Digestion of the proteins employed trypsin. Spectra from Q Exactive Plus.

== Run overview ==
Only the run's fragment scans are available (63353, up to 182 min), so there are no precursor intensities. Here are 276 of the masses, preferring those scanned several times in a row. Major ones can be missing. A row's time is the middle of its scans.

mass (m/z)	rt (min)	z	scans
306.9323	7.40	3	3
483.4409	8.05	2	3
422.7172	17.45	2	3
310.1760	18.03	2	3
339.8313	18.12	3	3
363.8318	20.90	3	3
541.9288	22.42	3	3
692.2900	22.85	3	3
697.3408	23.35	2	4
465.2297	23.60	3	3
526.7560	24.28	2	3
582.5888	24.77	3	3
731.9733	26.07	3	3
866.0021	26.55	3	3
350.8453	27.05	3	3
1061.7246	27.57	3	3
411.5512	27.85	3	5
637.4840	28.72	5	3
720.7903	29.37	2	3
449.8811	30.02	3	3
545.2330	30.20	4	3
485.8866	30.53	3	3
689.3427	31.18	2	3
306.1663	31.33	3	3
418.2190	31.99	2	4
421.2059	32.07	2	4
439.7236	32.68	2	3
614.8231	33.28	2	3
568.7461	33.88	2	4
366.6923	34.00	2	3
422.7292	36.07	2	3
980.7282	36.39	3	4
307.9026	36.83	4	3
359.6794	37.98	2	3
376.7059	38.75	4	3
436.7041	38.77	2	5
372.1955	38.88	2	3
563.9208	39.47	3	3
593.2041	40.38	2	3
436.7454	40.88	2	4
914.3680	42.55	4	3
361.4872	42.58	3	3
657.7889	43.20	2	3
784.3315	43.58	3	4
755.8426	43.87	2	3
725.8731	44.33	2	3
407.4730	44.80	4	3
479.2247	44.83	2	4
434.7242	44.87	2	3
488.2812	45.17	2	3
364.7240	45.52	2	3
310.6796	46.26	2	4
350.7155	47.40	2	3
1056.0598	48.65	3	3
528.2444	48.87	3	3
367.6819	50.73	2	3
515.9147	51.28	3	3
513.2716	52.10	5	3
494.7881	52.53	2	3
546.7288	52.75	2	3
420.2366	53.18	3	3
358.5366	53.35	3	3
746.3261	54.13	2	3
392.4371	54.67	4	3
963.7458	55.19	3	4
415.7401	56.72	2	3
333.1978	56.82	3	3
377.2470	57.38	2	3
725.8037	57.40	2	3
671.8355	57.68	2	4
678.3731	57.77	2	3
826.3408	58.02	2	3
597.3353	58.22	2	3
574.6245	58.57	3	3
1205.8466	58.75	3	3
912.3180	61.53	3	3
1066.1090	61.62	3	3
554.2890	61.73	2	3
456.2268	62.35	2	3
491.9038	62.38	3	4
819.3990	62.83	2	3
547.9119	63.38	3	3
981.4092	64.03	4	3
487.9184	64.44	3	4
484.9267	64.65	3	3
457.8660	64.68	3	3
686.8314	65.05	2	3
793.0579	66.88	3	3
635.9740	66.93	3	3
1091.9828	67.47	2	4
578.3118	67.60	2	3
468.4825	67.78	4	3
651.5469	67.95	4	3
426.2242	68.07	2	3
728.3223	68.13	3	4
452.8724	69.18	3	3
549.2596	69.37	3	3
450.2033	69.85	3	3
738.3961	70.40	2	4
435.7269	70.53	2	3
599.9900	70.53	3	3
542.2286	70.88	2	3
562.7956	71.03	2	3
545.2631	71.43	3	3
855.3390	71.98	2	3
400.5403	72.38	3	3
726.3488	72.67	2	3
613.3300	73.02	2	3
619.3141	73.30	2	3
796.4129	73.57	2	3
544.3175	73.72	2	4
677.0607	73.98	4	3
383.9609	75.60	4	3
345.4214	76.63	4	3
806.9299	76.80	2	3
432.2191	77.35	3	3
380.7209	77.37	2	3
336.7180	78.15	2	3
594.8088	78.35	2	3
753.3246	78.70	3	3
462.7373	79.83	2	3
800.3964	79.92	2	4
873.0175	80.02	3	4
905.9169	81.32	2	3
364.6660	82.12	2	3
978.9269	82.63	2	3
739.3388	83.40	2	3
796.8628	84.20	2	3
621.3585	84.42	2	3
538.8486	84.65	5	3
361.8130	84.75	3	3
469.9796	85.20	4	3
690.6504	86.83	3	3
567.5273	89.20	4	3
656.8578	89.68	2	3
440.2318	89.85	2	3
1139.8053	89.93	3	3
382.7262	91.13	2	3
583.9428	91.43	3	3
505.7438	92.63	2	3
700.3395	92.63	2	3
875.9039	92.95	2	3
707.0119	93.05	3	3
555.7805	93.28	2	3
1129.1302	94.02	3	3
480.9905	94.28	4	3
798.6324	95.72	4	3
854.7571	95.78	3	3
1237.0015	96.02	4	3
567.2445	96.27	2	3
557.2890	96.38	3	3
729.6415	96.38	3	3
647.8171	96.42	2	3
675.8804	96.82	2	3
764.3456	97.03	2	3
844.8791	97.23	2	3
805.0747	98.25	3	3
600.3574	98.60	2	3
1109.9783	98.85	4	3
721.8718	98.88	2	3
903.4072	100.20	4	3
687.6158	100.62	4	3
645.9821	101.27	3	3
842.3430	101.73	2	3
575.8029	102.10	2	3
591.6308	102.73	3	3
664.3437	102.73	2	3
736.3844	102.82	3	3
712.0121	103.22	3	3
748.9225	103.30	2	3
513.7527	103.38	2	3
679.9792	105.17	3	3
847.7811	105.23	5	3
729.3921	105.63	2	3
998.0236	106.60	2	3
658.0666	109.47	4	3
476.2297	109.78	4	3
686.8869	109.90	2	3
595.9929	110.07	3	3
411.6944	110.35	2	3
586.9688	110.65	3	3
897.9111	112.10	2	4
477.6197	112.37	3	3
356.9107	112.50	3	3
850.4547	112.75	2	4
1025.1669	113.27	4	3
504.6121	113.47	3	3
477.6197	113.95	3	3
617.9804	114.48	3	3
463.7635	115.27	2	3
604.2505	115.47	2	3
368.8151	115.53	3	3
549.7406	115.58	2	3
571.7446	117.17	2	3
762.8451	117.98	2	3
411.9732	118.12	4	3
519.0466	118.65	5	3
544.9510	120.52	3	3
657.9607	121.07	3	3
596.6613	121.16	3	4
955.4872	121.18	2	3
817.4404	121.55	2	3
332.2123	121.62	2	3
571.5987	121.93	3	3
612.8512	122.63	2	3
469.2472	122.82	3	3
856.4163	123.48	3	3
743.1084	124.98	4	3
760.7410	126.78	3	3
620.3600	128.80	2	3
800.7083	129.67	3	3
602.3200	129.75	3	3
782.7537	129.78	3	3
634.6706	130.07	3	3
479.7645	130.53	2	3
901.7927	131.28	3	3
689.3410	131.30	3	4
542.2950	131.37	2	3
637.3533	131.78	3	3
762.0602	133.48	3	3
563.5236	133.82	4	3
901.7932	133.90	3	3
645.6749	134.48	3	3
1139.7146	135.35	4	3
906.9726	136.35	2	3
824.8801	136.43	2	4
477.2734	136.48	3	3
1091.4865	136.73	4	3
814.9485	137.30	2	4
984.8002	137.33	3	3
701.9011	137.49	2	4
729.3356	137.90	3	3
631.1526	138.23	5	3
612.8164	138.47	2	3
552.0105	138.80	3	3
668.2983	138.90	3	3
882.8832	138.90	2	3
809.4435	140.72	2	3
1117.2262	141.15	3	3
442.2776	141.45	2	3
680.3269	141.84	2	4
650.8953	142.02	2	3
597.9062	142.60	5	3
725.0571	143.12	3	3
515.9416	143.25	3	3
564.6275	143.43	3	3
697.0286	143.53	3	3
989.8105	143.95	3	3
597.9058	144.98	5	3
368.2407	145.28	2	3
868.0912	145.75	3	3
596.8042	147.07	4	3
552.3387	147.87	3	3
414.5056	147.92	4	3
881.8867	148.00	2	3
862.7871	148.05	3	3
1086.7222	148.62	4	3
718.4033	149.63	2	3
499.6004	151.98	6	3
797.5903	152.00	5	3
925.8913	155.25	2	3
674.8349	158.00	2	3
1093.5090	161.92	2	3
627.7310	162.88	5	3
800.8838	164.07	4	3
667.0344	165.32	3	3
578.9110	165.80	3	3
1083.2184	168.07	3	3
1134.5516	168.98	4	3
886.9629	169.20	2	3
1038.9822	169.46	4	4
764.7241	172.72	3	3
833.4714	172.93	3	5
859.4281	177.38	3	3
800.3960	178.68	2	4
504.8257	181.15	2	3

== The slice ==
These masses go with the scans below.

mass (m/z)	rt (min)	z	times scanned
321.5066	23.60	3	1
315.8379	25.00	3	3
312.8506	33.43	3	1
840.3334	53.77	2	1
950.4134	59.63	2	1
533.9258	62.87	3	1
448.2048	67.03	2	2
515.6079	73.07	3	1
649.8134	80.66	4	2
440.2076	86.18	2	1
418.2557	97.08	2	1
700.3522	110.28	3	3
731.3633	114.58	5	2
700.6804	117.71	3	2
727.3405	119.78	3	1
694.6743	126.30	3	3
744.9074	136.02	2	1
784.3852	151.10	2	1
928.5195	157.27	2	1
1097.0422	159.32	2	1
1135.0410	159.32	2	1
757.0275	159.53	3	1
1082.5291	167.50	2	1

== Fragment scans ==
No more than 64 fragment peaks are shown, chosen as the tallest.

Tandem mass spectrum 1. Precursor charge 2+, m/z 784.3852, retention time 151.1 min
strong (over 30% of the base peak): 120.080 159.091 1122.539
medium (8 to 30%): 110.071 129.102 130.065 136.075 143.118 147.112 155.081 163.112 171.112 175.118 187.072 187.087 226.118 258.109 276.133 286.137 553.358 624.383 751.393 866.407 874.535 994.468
Proposed sequence: LGFQGAQDLANMFR (strong, 90%)
Annotation: 120.080 F immonium; 143.118 a2; 171.112 b2; 175.118 y1; 276.133 internal FQ; 751.393 y6; 866.407 y7; 994.468 y8; 1122.539 y10

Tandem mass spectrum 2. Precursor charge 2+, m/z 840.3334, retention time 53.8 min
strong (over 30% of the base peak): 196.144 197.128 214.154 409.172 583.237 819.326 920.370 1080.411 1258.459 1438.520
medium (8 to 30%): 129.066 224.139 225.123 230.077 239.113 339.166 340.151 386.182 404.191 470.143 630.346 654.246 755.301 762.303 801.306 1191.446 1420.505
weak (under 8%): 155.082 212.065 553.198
Proposed sequence: QIDNEC(cam)TGNEDHTF (strong, 90%)
Annotation: 214.154 a2; 224.139 b2-H2O; 225.123 b2-NH3; 230.077 internal DN; 239.113 internal HT; 339.166 b3-H2O; 340.151 b3-NH3; 386.182 y3-H2O; 404.191 y3; 583.237 b5-NH3; 762.303 y6; 801.306 y7-H2O; 819.326 y7; 920.370 y8; 1080.411 y9; 1191.446 y10-H2O; 1258.459 b11-H2O; 1420.505 y12-H2O; 1438.520 y12

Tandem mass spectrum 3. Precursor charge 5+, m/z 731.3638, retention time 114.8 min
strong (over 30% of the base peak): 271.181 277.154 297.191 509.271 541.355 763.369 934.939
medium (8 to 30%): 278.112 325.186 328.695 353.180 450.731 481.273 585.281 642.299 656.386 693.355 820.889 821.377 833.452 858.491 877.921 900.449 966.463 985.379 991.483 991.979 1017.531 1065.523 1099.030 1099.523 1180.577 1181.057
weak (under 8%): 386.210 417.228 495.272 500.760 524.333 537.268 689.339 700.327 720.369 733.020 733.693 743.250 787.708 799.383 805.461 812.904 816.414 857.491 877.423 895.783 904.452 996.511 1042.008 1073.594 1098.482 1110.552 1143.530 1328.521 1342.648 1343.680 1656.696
Proposed sequence: YLPSPAKPDPNLYNTLDLN(deam)GGKGGPGDEDDPLRR (strong, 90%)
Annotation: 271.181 y4(2+); 277.154 b2; 278.112 internal YN; 297.191 internal PAK; 325.186 internal PNL; 328.695 y5(2+); 353.180 internal PSPA; 386.210 y6(2+); 450.731 y7(2+); 481.273 internal PSPAK; 509.271 internal PAKPD; 524.333 y4-NH3; 537.268 internal PDPNL; 541.355 y4; 585.281 y10(2+); 642.299 y12(2+); 656.386 y5; 700.327 internal PDPNLY; 720.369 b13-NH3(2+); 733.020 y21(3+); 763.369 y15(2+); 820.889 y16(2+); 877.423 y17(2+); 900.449 y7; 934.939 y18(2+); 991.483 y19(2+); 991.979 y19(2+)+i; 1042.008 y20(2+); 1099.030 y21(2+); 1099.523 y21(2+)+i; 1342.648 y25(2+)

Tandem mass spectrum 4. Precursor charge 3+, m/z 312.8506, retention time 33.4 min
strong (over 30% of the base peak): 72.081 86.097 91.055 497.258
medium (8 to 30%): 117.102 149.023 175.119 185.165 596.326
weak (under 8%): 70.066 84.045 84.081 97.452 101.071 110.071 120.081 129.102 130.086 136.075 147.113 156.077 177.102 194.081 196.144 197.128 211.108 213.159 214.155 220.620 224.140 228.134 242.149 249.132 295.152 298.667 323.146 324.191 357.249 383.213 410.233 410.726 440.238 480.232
Proposed sequence: VQLVGGAHR (very strong, 99%)
Annotation: 72.081 V immonium; 84.045 Q-NH3 immonium; 86.097 L/I immonium; 101.071 Q immonium; 110.071 H immonium; 175.119 y1; 185.165 internal LV-CO; 211.108 b2-NH3; 213.159 internal LV; 214.155 internal QL-CO; 220.620 y4(2+); 228.134 b2; 242.149 internal QL; 249.132 y5(2+); 295.152 y2-NH3; 298.667 y6(2+); 323.146 internal GGAH; 324.191 b3-NH3; 383.213 y3; 410.726 y8-NH3(2+); 440.238 y4; 480.232 y5-NH3; 497.258 y5; 596.326 y6

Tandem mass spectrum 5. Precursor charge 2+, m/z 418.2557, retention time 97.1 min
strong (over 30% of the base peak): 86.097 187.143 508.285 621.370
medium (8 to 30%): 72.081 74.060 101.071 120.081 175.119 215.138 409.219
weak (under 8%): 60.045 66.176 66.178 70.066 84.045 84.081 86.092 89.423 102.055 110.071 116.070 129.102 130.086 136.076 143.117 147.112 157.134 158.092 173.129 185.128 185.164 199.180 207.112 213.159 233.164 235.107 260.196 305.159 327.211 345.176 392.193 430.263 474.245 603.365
Proposed sequence: TLLVSFR (strong, 95%)
Annotation: 60.045 S immonium; 72.081 V immonium; 74.060 a1; 86.097 L/I immonium; 120.081 F immonium; 158.092 y1-NH3; 175.119 y1; 185.164 internal LV-CO; 187.143 a2; 207.112 internal SF-CO; 213.159 internal LV; 215.138 b2; 235.107 internal SF; 305.159 y2-NH3; 392.193 y3-NH3; 409.219 y3; 508.285 y4; 603.365 y5-H2O; 621.370 y5

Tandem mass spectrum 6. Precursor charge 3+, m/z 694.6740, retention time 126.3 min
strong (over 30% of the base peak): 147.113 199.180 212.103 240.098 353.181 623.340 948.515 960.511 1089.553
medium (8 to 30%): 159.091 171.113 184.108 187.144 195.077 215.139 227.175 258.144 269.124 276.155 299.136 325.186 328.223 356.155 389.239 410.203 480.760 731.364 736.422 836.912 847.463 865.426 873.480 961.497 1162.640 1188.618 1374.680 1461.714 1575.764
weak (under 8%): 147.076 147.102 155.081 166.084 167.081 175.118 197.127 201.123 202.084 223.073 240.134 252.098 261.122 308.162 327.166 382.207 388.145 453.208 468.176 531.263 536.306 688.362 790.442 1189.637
Proposed sequence: (pyro)-QQLGPNSGEVESHLSFLEK (very strong, 99%)
Annotation: 147.113 y1; 155.081 internal GP; 171.113 internal LG; 201.123 internal LS; 202.084 internal NS; 212.103 a2; 223.073 b2-NH3; 240.098 b2; 258.144 y2-H2O; 269.124 internal GPN; 276.155 y2; 299.136 internal PNS; 325.186 a3; 353.181 b3; 356.155 internal GPNS; 382.207 a4; 388.145 internal NSGE; 389.239 y3; 410.203 b4; 453.208 internal VESH; 480.760 y8(2+); 536.306 y4; 623.340 y5; 731.364 y13(2+); 736.422 y6; 836.912 y15(2+); 865.426 y16(2+); 873.480 y7; 960.511 y8; 1089.553 y9; 1188.618 y10; 1374.680 y12; 1461.714 y13; 1575.764 y14

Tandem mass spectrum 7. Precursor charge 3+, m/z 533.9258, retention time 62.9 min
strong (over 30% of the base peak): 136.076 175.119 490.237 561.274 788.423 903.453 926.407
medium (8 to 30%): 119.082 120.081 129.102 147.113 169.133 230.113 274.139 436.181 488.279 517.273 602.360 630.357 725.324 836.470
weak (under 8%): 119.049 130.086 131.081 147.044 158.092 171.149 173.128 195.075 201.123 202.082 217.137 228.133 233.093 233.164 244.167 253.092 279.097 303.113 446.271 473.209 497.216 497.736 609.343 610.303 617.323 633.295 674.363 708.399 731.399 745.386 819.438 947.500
Proposed sequence: LMDHIDSNLASNNR (strong, 90%)
Annotation: 158.092 y1-NH3; 175.119 y1; 217.137 a2; 473.209 y4-NH3; 490.237 y4; 497.216 b4; 561.274 y5; 610.303 b5; 674.363 y6; 725.324 b6; 926.407 b8

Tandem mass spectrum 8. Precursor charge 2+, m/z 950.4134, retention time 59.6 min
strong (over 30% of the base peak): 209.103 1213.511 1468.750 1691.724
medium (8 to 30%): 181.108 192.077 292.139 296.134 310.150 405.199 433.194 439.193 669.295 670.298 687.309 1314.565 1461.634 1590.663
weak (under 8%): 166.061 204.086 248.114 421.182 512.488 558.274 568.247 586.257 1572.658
Proposed sequence: AHTEFTPTETDTYAC(cam)R (strong, 90%)
Annotation: 181.108 a2; 209.103 b2; 292.139 b3-H2O; 310.150 b3; 421.182 b4-H2O; 439.193 b4; 568.247 b5-H2O; 586.257 b5; 669.295 b6-H2O; 670.298 y5; 687.309 b6; 1213.511 y10; 1314.565 y11; 1461.634 y12; 1572.658 y13-H2O; 1590.663 y13; 1691.724 y14

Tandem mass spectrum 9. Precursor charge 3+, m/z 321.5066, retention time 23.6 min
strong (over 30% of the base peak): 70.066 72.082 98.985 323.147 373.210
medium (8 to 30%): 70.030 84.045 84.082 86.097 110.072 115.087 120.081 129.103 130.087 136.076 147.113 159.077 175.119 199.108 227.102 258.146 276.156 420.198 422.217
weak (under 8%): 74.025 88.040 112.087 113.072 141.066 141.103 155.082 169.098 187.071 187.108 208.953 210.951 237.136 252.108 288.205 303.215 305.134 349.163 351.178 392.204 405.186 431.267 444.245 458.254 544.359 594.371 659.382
Proposed sequence: ANHVPAPEK (very strong, 99%)
Annotation: 70.066 P immonium; 72.082 V immonium; 84.045 E-H2O immonium; 84.082 K-NH3 immonium; 110.072 H immonium; 129.103 y1-H2O; 130.087 y1-NH3; 141.103 internal PA-CO; 147.113 y1; 169.098 internal PA; 187.108 y3(2+); 199.108 internal PE-CO; 227.102 internal PE; 237.136 internal HV; 252.108 internal NH; 258.146 y2-H2O; 276.156 y2; 305.134 b3-H2O; 323.147 b3; 351.178 internal NHV; 373.210 y3; 405.186 b4-NH3; 422.217 b4; 444.245 y4

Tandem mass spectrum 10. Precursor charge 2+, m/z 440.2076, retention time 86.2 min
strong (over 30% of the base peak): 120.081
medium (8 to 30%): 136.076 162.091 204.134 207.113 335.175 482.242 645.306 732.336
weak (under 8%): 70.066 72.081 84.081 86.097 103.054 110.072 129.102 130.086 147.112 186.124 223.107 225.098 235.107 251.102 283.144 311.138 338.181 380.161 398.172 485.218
Proposed sequence: FSYFMGK (very strong, 99%)
Annotation: 84.081 K-NH3 immonium; 120.081 F immonium; 129.102 y1-H2O; 130.086 y1-NH3; 136.076 Y immonium; 147.112 y1; 186.124 y2-H2O; 204.134 y2; 207.113 a2; 223.107 internal SY-CO; 235.107 b2; 251.102 internal SY; 283.144 internal YF-CO; 311.138 internal YF; 335.175 y3; 380.161 b3-H2O; 398.172 b3; 482.242 y4; 645.306 y5; 732.336 y6

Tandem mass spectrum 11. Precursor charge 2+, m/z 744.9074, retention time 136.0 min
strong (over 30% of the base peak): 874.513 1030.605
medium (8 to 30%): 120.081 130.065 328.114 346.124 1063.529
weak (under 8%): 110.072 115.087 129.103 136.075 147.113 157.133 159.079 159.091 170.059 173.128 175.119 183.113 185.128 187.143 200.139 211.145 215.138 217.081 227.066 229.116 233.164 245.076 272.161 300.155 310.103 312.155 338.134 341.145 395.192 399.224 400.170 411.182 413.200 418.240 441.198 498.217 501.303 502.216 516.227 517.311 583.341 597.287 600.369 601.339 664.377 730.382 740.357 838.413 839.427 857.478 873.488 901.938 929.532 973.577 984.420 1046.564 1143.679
Proposed sequence: EDTIGVPLFVGSVR (very strong, 99%)
Annotation: 120.081 F immonium; 175.119 y1; 187.143 internal TI-CO; 211.145 internal PL; 215.138 internal TI; 217.081 a2; 227.066 b2-H2O; 245.076 b2; 272.161 internal TIG; 328.114 b3-H2O; 346.124 b3; 418.240 y4; 441.198 b4-H2O; 498.217 b5-H2O; 516.227 b5; 517.311 y5; 597.287 b6-H2O; 664.377 y6; 857.478 y8-NH3; 874.513 y8; 973.577 y9; 1030.605 y10; 1143.679 y11

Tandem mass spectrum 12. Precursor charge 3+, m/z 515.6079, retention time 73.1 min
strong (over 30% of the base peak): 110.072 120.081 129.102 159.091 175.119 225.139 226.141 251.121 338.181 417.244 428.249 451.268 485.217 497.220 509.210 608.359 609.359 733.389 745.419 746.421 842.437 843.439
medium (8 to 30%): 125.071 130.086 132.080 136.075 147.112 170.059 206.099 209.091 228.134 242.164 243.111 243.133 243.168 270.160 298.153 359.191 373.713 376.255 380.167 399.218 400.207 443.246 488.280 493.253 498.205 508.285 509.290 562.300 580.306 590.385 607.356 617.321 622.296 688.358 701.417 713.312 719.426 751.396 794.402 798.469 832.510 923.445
Proposed sequence: HSLM(ox)PMLETLKTK (strong, 90%)
Annotation: 110.072 H immonium; 129.102 y1-H2O; 130.086 y1-NH3; 147.112 y1; 243.111 b4(2+); 338.181 b3; 376.255 y3; 485.217 b4; 590.385 y5; 701.417 y6-H2O; 713.312 b6; 719.426 y6; 832.510 y7

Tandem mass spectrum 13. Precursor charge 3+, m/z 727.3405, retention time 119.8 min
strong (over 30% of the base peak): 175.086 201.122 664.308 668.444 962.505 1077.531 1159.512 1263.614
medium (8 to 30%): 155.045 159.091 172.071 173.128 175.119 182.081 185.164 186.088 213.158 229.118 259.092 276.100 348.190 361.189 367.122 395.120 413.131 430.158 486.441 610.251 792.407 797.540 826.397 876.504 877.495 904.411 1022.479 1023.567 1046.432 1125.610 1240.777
Proposed sequence: GNEEVSMGIWDGLKPSSMSR (strong, 90%)
Annotation: 155.045 b2-NH3; 159.091 W immonium; 172.071 b2; 175.119 y1; 201.122 internal EV-CO; 229.118 internal EV; 259.092 internal EE; 276.100 internal SMG; 413.131 b4-NH3; 430.158 b4; 664.308 y6; 792.407 y7; 826.397 y15(2+); 962.505 y9; 1077.531 y10; 1263.614 y11

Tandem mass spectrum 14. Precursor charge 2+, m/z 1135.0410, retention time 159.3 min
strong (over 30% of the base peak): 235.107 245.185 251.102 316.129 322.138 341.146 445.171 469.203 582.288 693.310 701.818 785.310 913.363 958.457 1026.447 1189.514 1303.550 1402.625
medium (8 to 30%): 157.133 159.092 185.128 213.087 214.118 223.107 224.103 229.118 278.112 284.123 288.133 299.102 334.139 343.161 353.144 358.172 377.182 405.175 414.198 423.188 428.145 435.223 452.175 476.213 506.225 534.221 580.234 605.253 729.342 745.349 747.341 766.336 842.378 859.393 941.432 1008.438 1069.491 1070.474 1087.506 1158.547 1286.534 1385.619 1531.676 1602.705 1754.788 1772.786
Proposed sequence: WEEPDQQLYNVEATSYALL (very strong, 99%)
Annotation: 157.133 internal AL-CO; 159.092 W immonium; 185.128 internal AL; 213.087 internal PD; 214.118 internal NV; 223.107 internal SY-CO; 229.118 internal VE; 235.107 internal YA; 245.185 y2; 251.102 internal SY; 278.112 internal YN; 288.133 a2; 316.129 b2; 322.138 internal SYA; 341.146 internal PDQ; 343.161 internal NVE; 377.182 internal YNV; 414.198 internal NVEA; 423.188 internal ATSY; 435.223 internal SYAL; 445.171 b3; 469.203 internal PDQQ; 506.225 internal YNVE; 582.288 internal PDQQL; 745.349 internal PDQQLY; 785.310 b6; 913.363 b7; 1008.438 b8-H2O; 1026.447 b8; 1189.514 b9; 1286.534 b10-NH3; 1303.550 b10; 1402.625 b11; 1531.676 b12; 1602.705 b13; 1772.786 b15-H2O

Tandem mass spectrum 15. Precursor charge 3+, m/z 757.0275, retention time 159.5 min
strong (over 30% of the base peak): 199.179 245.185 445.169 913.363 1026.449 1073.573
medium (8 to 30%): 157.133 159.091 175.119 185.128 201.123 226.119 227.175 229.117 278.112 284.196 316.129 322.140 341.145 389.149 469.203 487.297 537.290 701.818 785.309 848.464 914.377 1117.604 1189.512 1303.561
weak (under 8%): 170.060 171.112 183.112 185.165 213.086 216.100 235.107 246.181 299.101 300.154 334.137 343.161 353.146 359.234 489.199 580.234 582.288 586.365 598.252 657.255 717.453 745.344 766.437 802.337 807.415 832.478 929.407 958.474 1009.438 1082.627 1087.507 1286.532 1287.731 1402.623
Same neutral mass as scan 14, at another charge and at about the same time. Recurring here: that scan's b3, b6, b7, b8, b9, b10, b11 and y2.
Proposed sequence: WEEPDQQLYNVEATSYALL (very strong, 99%)
Annotation: 159.091 W immonium; 227.175 y2-H2O; 245.185 y2; 300.154 internal VEA; 316.129 b2; 322.140 internal SYA; 341.145 internal PDQ; 343.161 internal NVE; 445.169 b3; 469.203 internal PDQQ; 582.288 internal PDQQL; 657.255 b5; 785.309 b6; 913.363 b7; 1026.449 b8; 1189.512 b9; 1286.532 b10-NH3; 1303.561 b10; 1402.623 b11

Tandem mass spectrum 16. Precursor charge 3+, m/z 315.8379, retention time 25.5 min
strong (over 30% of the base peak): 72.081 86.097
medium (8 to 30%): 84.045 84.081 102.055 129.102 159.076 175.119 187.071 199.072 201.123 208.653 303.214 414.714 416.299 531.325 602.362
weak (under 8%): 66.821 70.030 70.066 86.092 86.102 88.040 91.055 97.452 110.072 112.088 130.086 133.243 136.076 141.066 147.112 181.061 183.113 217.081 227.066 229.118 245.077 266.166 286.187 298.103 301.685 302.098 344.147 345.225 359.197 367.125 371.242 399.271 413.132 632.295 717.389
Proposed sequence: VEDADLKR (very strong, 99%)
Annotation: 72.081 V immonium; 84.045 E-H2O immonium; 84.081 K-NH3 immonium; 86.097 L/I immonium; 88.040 D immonium; 102.055 E immonium; 112.088 R-NH3 immonium; 159.076 internal DA-CO; 175.119 y1; 187.071 internal DA; 201.123 a2; 208.653 y3(2+); 217.081 internal ED-CO; 227.066 internal ED-H2O; 229.118 b2; 245.077 internal ED; 266.166 y4(2+); 286.187 y2-NH3; 301.685 y5(2+); 302.098 internal DAD; 303.214 y2; 344.147 b3; 359.197 y6(2+); 399.271 y3-NH3; 414.714 y7-H2O(2+); 416.299 y3; 531.325 y4; 602.362 y5; 717.389 y6

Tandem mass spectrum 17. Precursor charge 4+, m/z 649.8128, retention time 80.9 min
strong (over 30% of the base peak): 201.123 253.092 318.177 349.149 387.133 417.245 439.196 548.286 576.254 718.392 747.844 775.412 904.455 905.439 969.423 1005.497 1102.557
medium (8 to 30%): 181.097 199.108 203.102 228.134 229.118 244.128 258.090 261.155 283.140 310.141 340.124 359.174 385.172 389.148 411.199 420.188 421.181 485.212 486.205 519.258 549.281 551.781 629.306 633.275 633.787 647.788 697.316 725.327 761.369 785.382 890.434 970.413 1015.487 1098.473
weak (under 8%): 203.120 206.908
Proposed sequence: HDSVHGKFPC(cam)EVTPTEGGIMVGNK (very strong, 99%)
Annotation: 181.097 internal TP-H2O; 199.108 internal TP; 201.123 internal VT; 228.134 internal GGI; 229.118 internal EV; 244.128 y2-NH3; 253.092 b2; 258.090 internal PC(cam); 261.155 y2; 318.177 y3; 340.124 b3; 359.174 internal GGIM; 385.172 internal PTEG; 387.133 internal PC(cam)E; 389.148 internal C(cam)EV; 411.199 a4; 417.245 y4; 421.181 b4-H2O; 439.196 b4; 486.205 internal PC(cam)EV; 548.286 y5; 551.781 y11(2+); 576.254 b5; 633.275 b6; 647.788 b11(2+); 697.316 b12(2+); 718.392 y7; 747.844 b13(2+); 761.369 b7; 775.412 y8; 890.434 b8-H2O; 904.455 y9; 1005.497 b9; 1102.557 y11

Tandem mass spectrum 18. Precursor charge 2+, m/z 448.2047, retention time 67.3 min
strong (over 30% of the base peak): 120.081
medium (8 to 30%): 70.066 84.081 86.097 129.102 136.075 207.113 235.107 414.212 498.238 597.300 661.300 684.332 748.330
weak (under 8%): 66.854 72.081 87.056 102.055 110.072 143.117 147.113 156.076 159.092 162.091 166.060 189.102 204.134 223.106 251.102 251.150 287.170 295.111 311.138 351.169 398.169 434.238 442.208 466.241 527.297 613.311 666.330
Compared with scan 10, this peptide measures about 15.99 Da heavier. The peaks in common include scan 10's b2, b3, y1 and y2. Moved by the same mass: scan 10's y3 to 351.169, y4 to 498.238, y5 to 661.300, y6 to 748.330.
Proposed sequence: FSYFM(ox)GK (very strong, 99%)
Annotation: 84.081 K-NH3 immonium; 120.081 F immonium; 129.102 y1-H2O; 136.075 Y immonium; 147.113 y1; 204.134 y2; 207.113 a2; 223.106 internal SY-CO; 235.107 b2; 251.102 internal SY; 287.170 y3-CH4SO; 295.111 internal FM(ox); 311.138 internal YF; 351.169 y3; 398.169 b3; 434.238 y4-CH4SO; 498.238 y4; 597.300 y5-CH4SO; 661.300 y5; 684.332 y6-CH4SO; 748.330 y6

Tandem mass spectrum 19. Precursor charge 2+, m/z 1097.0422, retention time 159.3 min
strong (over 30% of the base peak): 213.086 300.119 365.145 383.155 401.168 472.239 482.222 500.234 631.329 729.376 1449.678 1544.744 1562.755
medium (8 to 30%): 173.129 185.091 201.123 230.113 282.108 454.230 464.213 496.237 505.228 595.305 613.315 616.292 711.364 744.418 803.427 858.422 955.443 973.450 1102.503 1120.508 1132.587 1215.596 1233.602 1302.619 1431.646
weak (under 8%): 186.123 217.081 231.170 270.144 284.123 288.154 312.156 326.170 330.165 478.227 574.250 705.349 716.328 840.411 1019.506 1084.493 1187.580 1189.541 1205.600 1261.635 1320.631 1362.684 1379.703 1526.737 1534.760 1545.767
Proposed sequence: EATEGKIEDFLSELPDSTVL (very strong, 99%)
Annotation: 173.129 internal LS-CO; 185.091 internal PD-CO; 186.123 internal GK; 201.123 internal LS; 213.086 internal PD; 217.081 internal SE; 231.170 y2; 270.144 internal STV-H2O; 282.108 internal PDS-H2O; 284.123 b3-H2O; 288.154 internal STV; 300.119 internal PDS; 312.156 internal LSE-H2O; 326.170 internal LPD; 330.165 internal LSE; 401.168 internal PDST; 500.234 internal PDSTV; 505.228 internal IEDF; 613.315 y6-H2O; 616.292 b6; 631.329 y6; 711.364 b7-H2O; 716.328 b13-H2O(2+); 729.376 b7; 744.418 y7; 840.411 b8-H2O; 858.422 b8; 955.443 b9-H2O; 973.450 b9; 1102.503 b10-H2O; 1120.508 b10; 1205.600 a11; 1215.596 b11-H2O; 1233.602 b11; 1302.619 b12-H2O; 1320.631 b12; 1431.646 b13-H2O; 1449.678 b13; 1534.760 a14; 1544.744 b14-H2O; 1562.755 b14

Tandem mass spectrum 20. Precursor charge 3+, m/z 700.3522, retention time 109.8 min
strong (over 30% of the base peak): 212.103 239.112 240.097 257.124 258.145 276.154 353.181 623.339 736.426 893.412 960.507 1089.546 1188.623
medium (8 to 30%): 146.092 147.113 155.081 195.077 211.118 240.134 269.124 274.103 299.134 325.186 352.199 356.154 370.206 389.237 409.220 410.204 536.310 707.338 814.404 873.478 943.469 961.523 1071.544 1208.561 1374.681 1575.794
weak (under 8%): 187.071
Against scan 6, the neutral mass is about 17.03 Da heavier. Shared peaks include that scan's y4, y5, y6, y7, y8, y9, y10 and y12. Shifted by that mass: scan 6's b3 to 370.206.
Proposed sequence: QQLGPNSGEVESHLSFLEK (very strong, 99%)
Annotation: 147.113 y1; 155.081 internal GP; 187.071 internal GE; 212.103 internal PN; 239.112 b2-H2O; 240.097 b2-NH3; 257.124 b2; 258.145 y2-H2O; 269.124 internal GPN; 274.103 internal SGE; 276.154 y2; 299.134 internal PNS; 352.199 b3-H2O; 353.181 b3-NH3; 356.154 internal GPNS; 370.206 b3; 389.237 y3; 409.220 b4-H2O; 410.204 b4-NH3; 536.310 y4; 623.339 y5; 707.338 b7-H2O; 736.426 y6; 873.478 y7; 893.412 b9-H2O; 960.507 y8; 1071.544 y9-H2O; 1089.546 y9; 1188.623 y10; 1208.561 b12-H2O; 1374.681 y12

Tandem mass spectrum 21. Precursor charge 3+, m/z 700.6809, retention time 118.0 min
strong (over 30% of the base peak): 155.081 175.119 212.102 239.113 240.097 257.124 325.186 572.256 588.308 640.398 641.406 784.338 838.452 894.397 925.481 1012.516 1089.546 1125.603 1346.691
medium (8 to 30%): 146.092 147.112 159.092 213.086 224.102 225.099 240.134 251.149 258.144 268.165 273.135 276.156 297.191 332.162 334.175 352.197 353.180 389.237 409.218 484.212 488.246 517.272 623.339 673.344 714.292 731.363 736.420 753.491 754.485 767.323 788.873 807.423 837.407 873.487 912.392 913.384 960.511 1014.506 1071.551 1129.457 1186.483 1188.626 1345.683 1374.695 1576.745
Compared with scan 20, the neutral mass is about 0.99 Da heavier. Shared peaks include scan 20's y3, y5, y6, y7, y8, y9, y10 and y12.
Proposed sequence: QQLGPN(deam)SGEVESHLSFLEK (very strong, 99%)
Annotation: 147.112 y1; 239.113 b2-H2O; 240.097 b2-NH3; 257.124 b2; 258.144 y2-H2O; 268.165 internal LGP; 276.156 y2; 352.197 b3-H2O; 353.180 b3-NH3; 389.237 y3; 409.218 b4-H2O; 623.339 y5; 731.363 y13(2+); 736.420 y6; 788.873 y14(2+); 837.407 y15(2+); 873.487 y7; 894.397 b9-H2O; 912.392 b9; 960.511 y8; 1071.551 y9-H2O; 1089.546 y9; 1188.626 y10; 1374.695 y12; 1576.745 y14

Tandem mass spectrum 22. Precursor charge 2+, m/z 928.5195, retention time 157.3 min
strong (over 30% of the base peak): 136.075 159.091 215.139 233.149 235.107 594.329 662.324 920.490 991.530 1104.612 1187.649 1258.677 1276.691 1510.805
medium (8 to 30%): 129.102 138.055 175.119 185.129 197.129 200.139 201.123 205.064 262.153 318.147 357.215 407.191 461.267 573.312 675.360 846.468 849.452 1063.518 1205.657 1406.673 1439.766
Proposed sequence: ASAGLLGAHAAAITAYALTL (strong, 90%)
Annotation: 136.075 Y immonium; 185.129 internal AI; 215.139 y2-H2O; 233.149 y2; 235.107 internal AY; 357.215 internal AAIT; 407.191 internal TAYA; 594.329 b14-H2O(2+); 849.452 b10; 920.490 b11; 991.530 b12; 1104.612 b13; 1187.649 b14-H2O; 1205.657 b14; 1258.677 b15-H2O; 1276.691 b15; 1439.766 b16; 1510.805 b17

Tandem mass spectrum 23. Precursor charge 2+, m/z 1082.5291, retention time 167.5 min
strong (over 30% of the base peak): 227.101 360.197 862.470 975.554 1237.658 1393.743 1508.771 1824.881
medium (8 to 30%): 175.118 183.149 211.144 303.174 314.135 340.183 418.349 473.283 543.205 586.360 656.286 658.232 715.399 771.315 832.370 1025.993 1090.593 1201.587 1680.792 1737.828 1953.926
Proposed sequence: IPESGGDN(deam)GVFDIFELIGGAR (very strong, 99%)
Annotation: 175.118 y1; 183.149 a2; 211.144 b2; 227.101 internal PE; 303.174 y3; 314.135 internal PES; 340.183 b3; 360.197 y4; 473.283 y5; 543.205 internal PESGGD; 586.360 y6; 656.286 b7; 715.399 y7; 771.315 b8; 862.470 y8; 975.554 y9; 1025.993 y20(2+); 1090.593 y10; 1237.658 y11; 1393.743 y13; 1508.771 y14; 1680.792 y16; 1737.828 y17; 1824.881 y18; 1953.926 y19

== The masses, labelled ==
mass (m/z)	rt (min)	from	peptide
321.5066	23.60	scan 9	ANHVPAPEK
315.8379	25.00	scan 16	VEDADLKR
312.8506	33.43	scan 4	VQLVGGAHR
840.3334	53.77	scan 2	QIDNEC(cam)TGNEDHTF
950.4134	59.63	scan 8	AHTEFTPTETDTYAC(cam)R
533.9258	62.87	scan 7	LMDHIDSNLASNNR
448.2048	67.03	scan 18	FSYFM(ox)GK
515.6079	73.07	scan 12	HSLM(ox)PMLETLKTK
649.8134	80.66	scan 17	HDSVHGKFPC(cam)EVTPTEGGIMVGNK
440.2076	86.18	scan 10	FSYFMGK
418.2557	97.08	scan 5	TLLVSFR
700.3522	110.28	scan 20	QQLGPNSGEVESHLSFLEK
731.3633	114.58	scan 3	YLPSPAKPDPNLYNTLDLN(deam)GGKGGPGDEDDPLRR
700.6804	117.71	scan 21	QQLGPN(deam)SGEVESHLSFLEK
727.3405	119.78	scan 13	GNEEVSMGIWDGLKPSSMSR
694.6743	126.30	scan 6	(pyro)-QQLGPNSGEVESHLSFLEK
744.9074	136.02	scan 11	EDTIGVPLFVGSVR
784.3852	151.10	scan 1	LGFQGAQDLANMFR
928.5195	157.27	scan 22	ASAGLLGAHAAAITAYALTL
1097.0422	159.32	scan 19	EATEGKIEDFLSELPDSTVL
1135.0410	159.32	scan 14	WEEPDQQLYNVEATSYALL
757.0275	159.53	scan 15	WEEPDQQLYNVEATSYALL
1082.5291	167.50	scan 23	IPESGGDN(deam)GVFDIFELIGGAR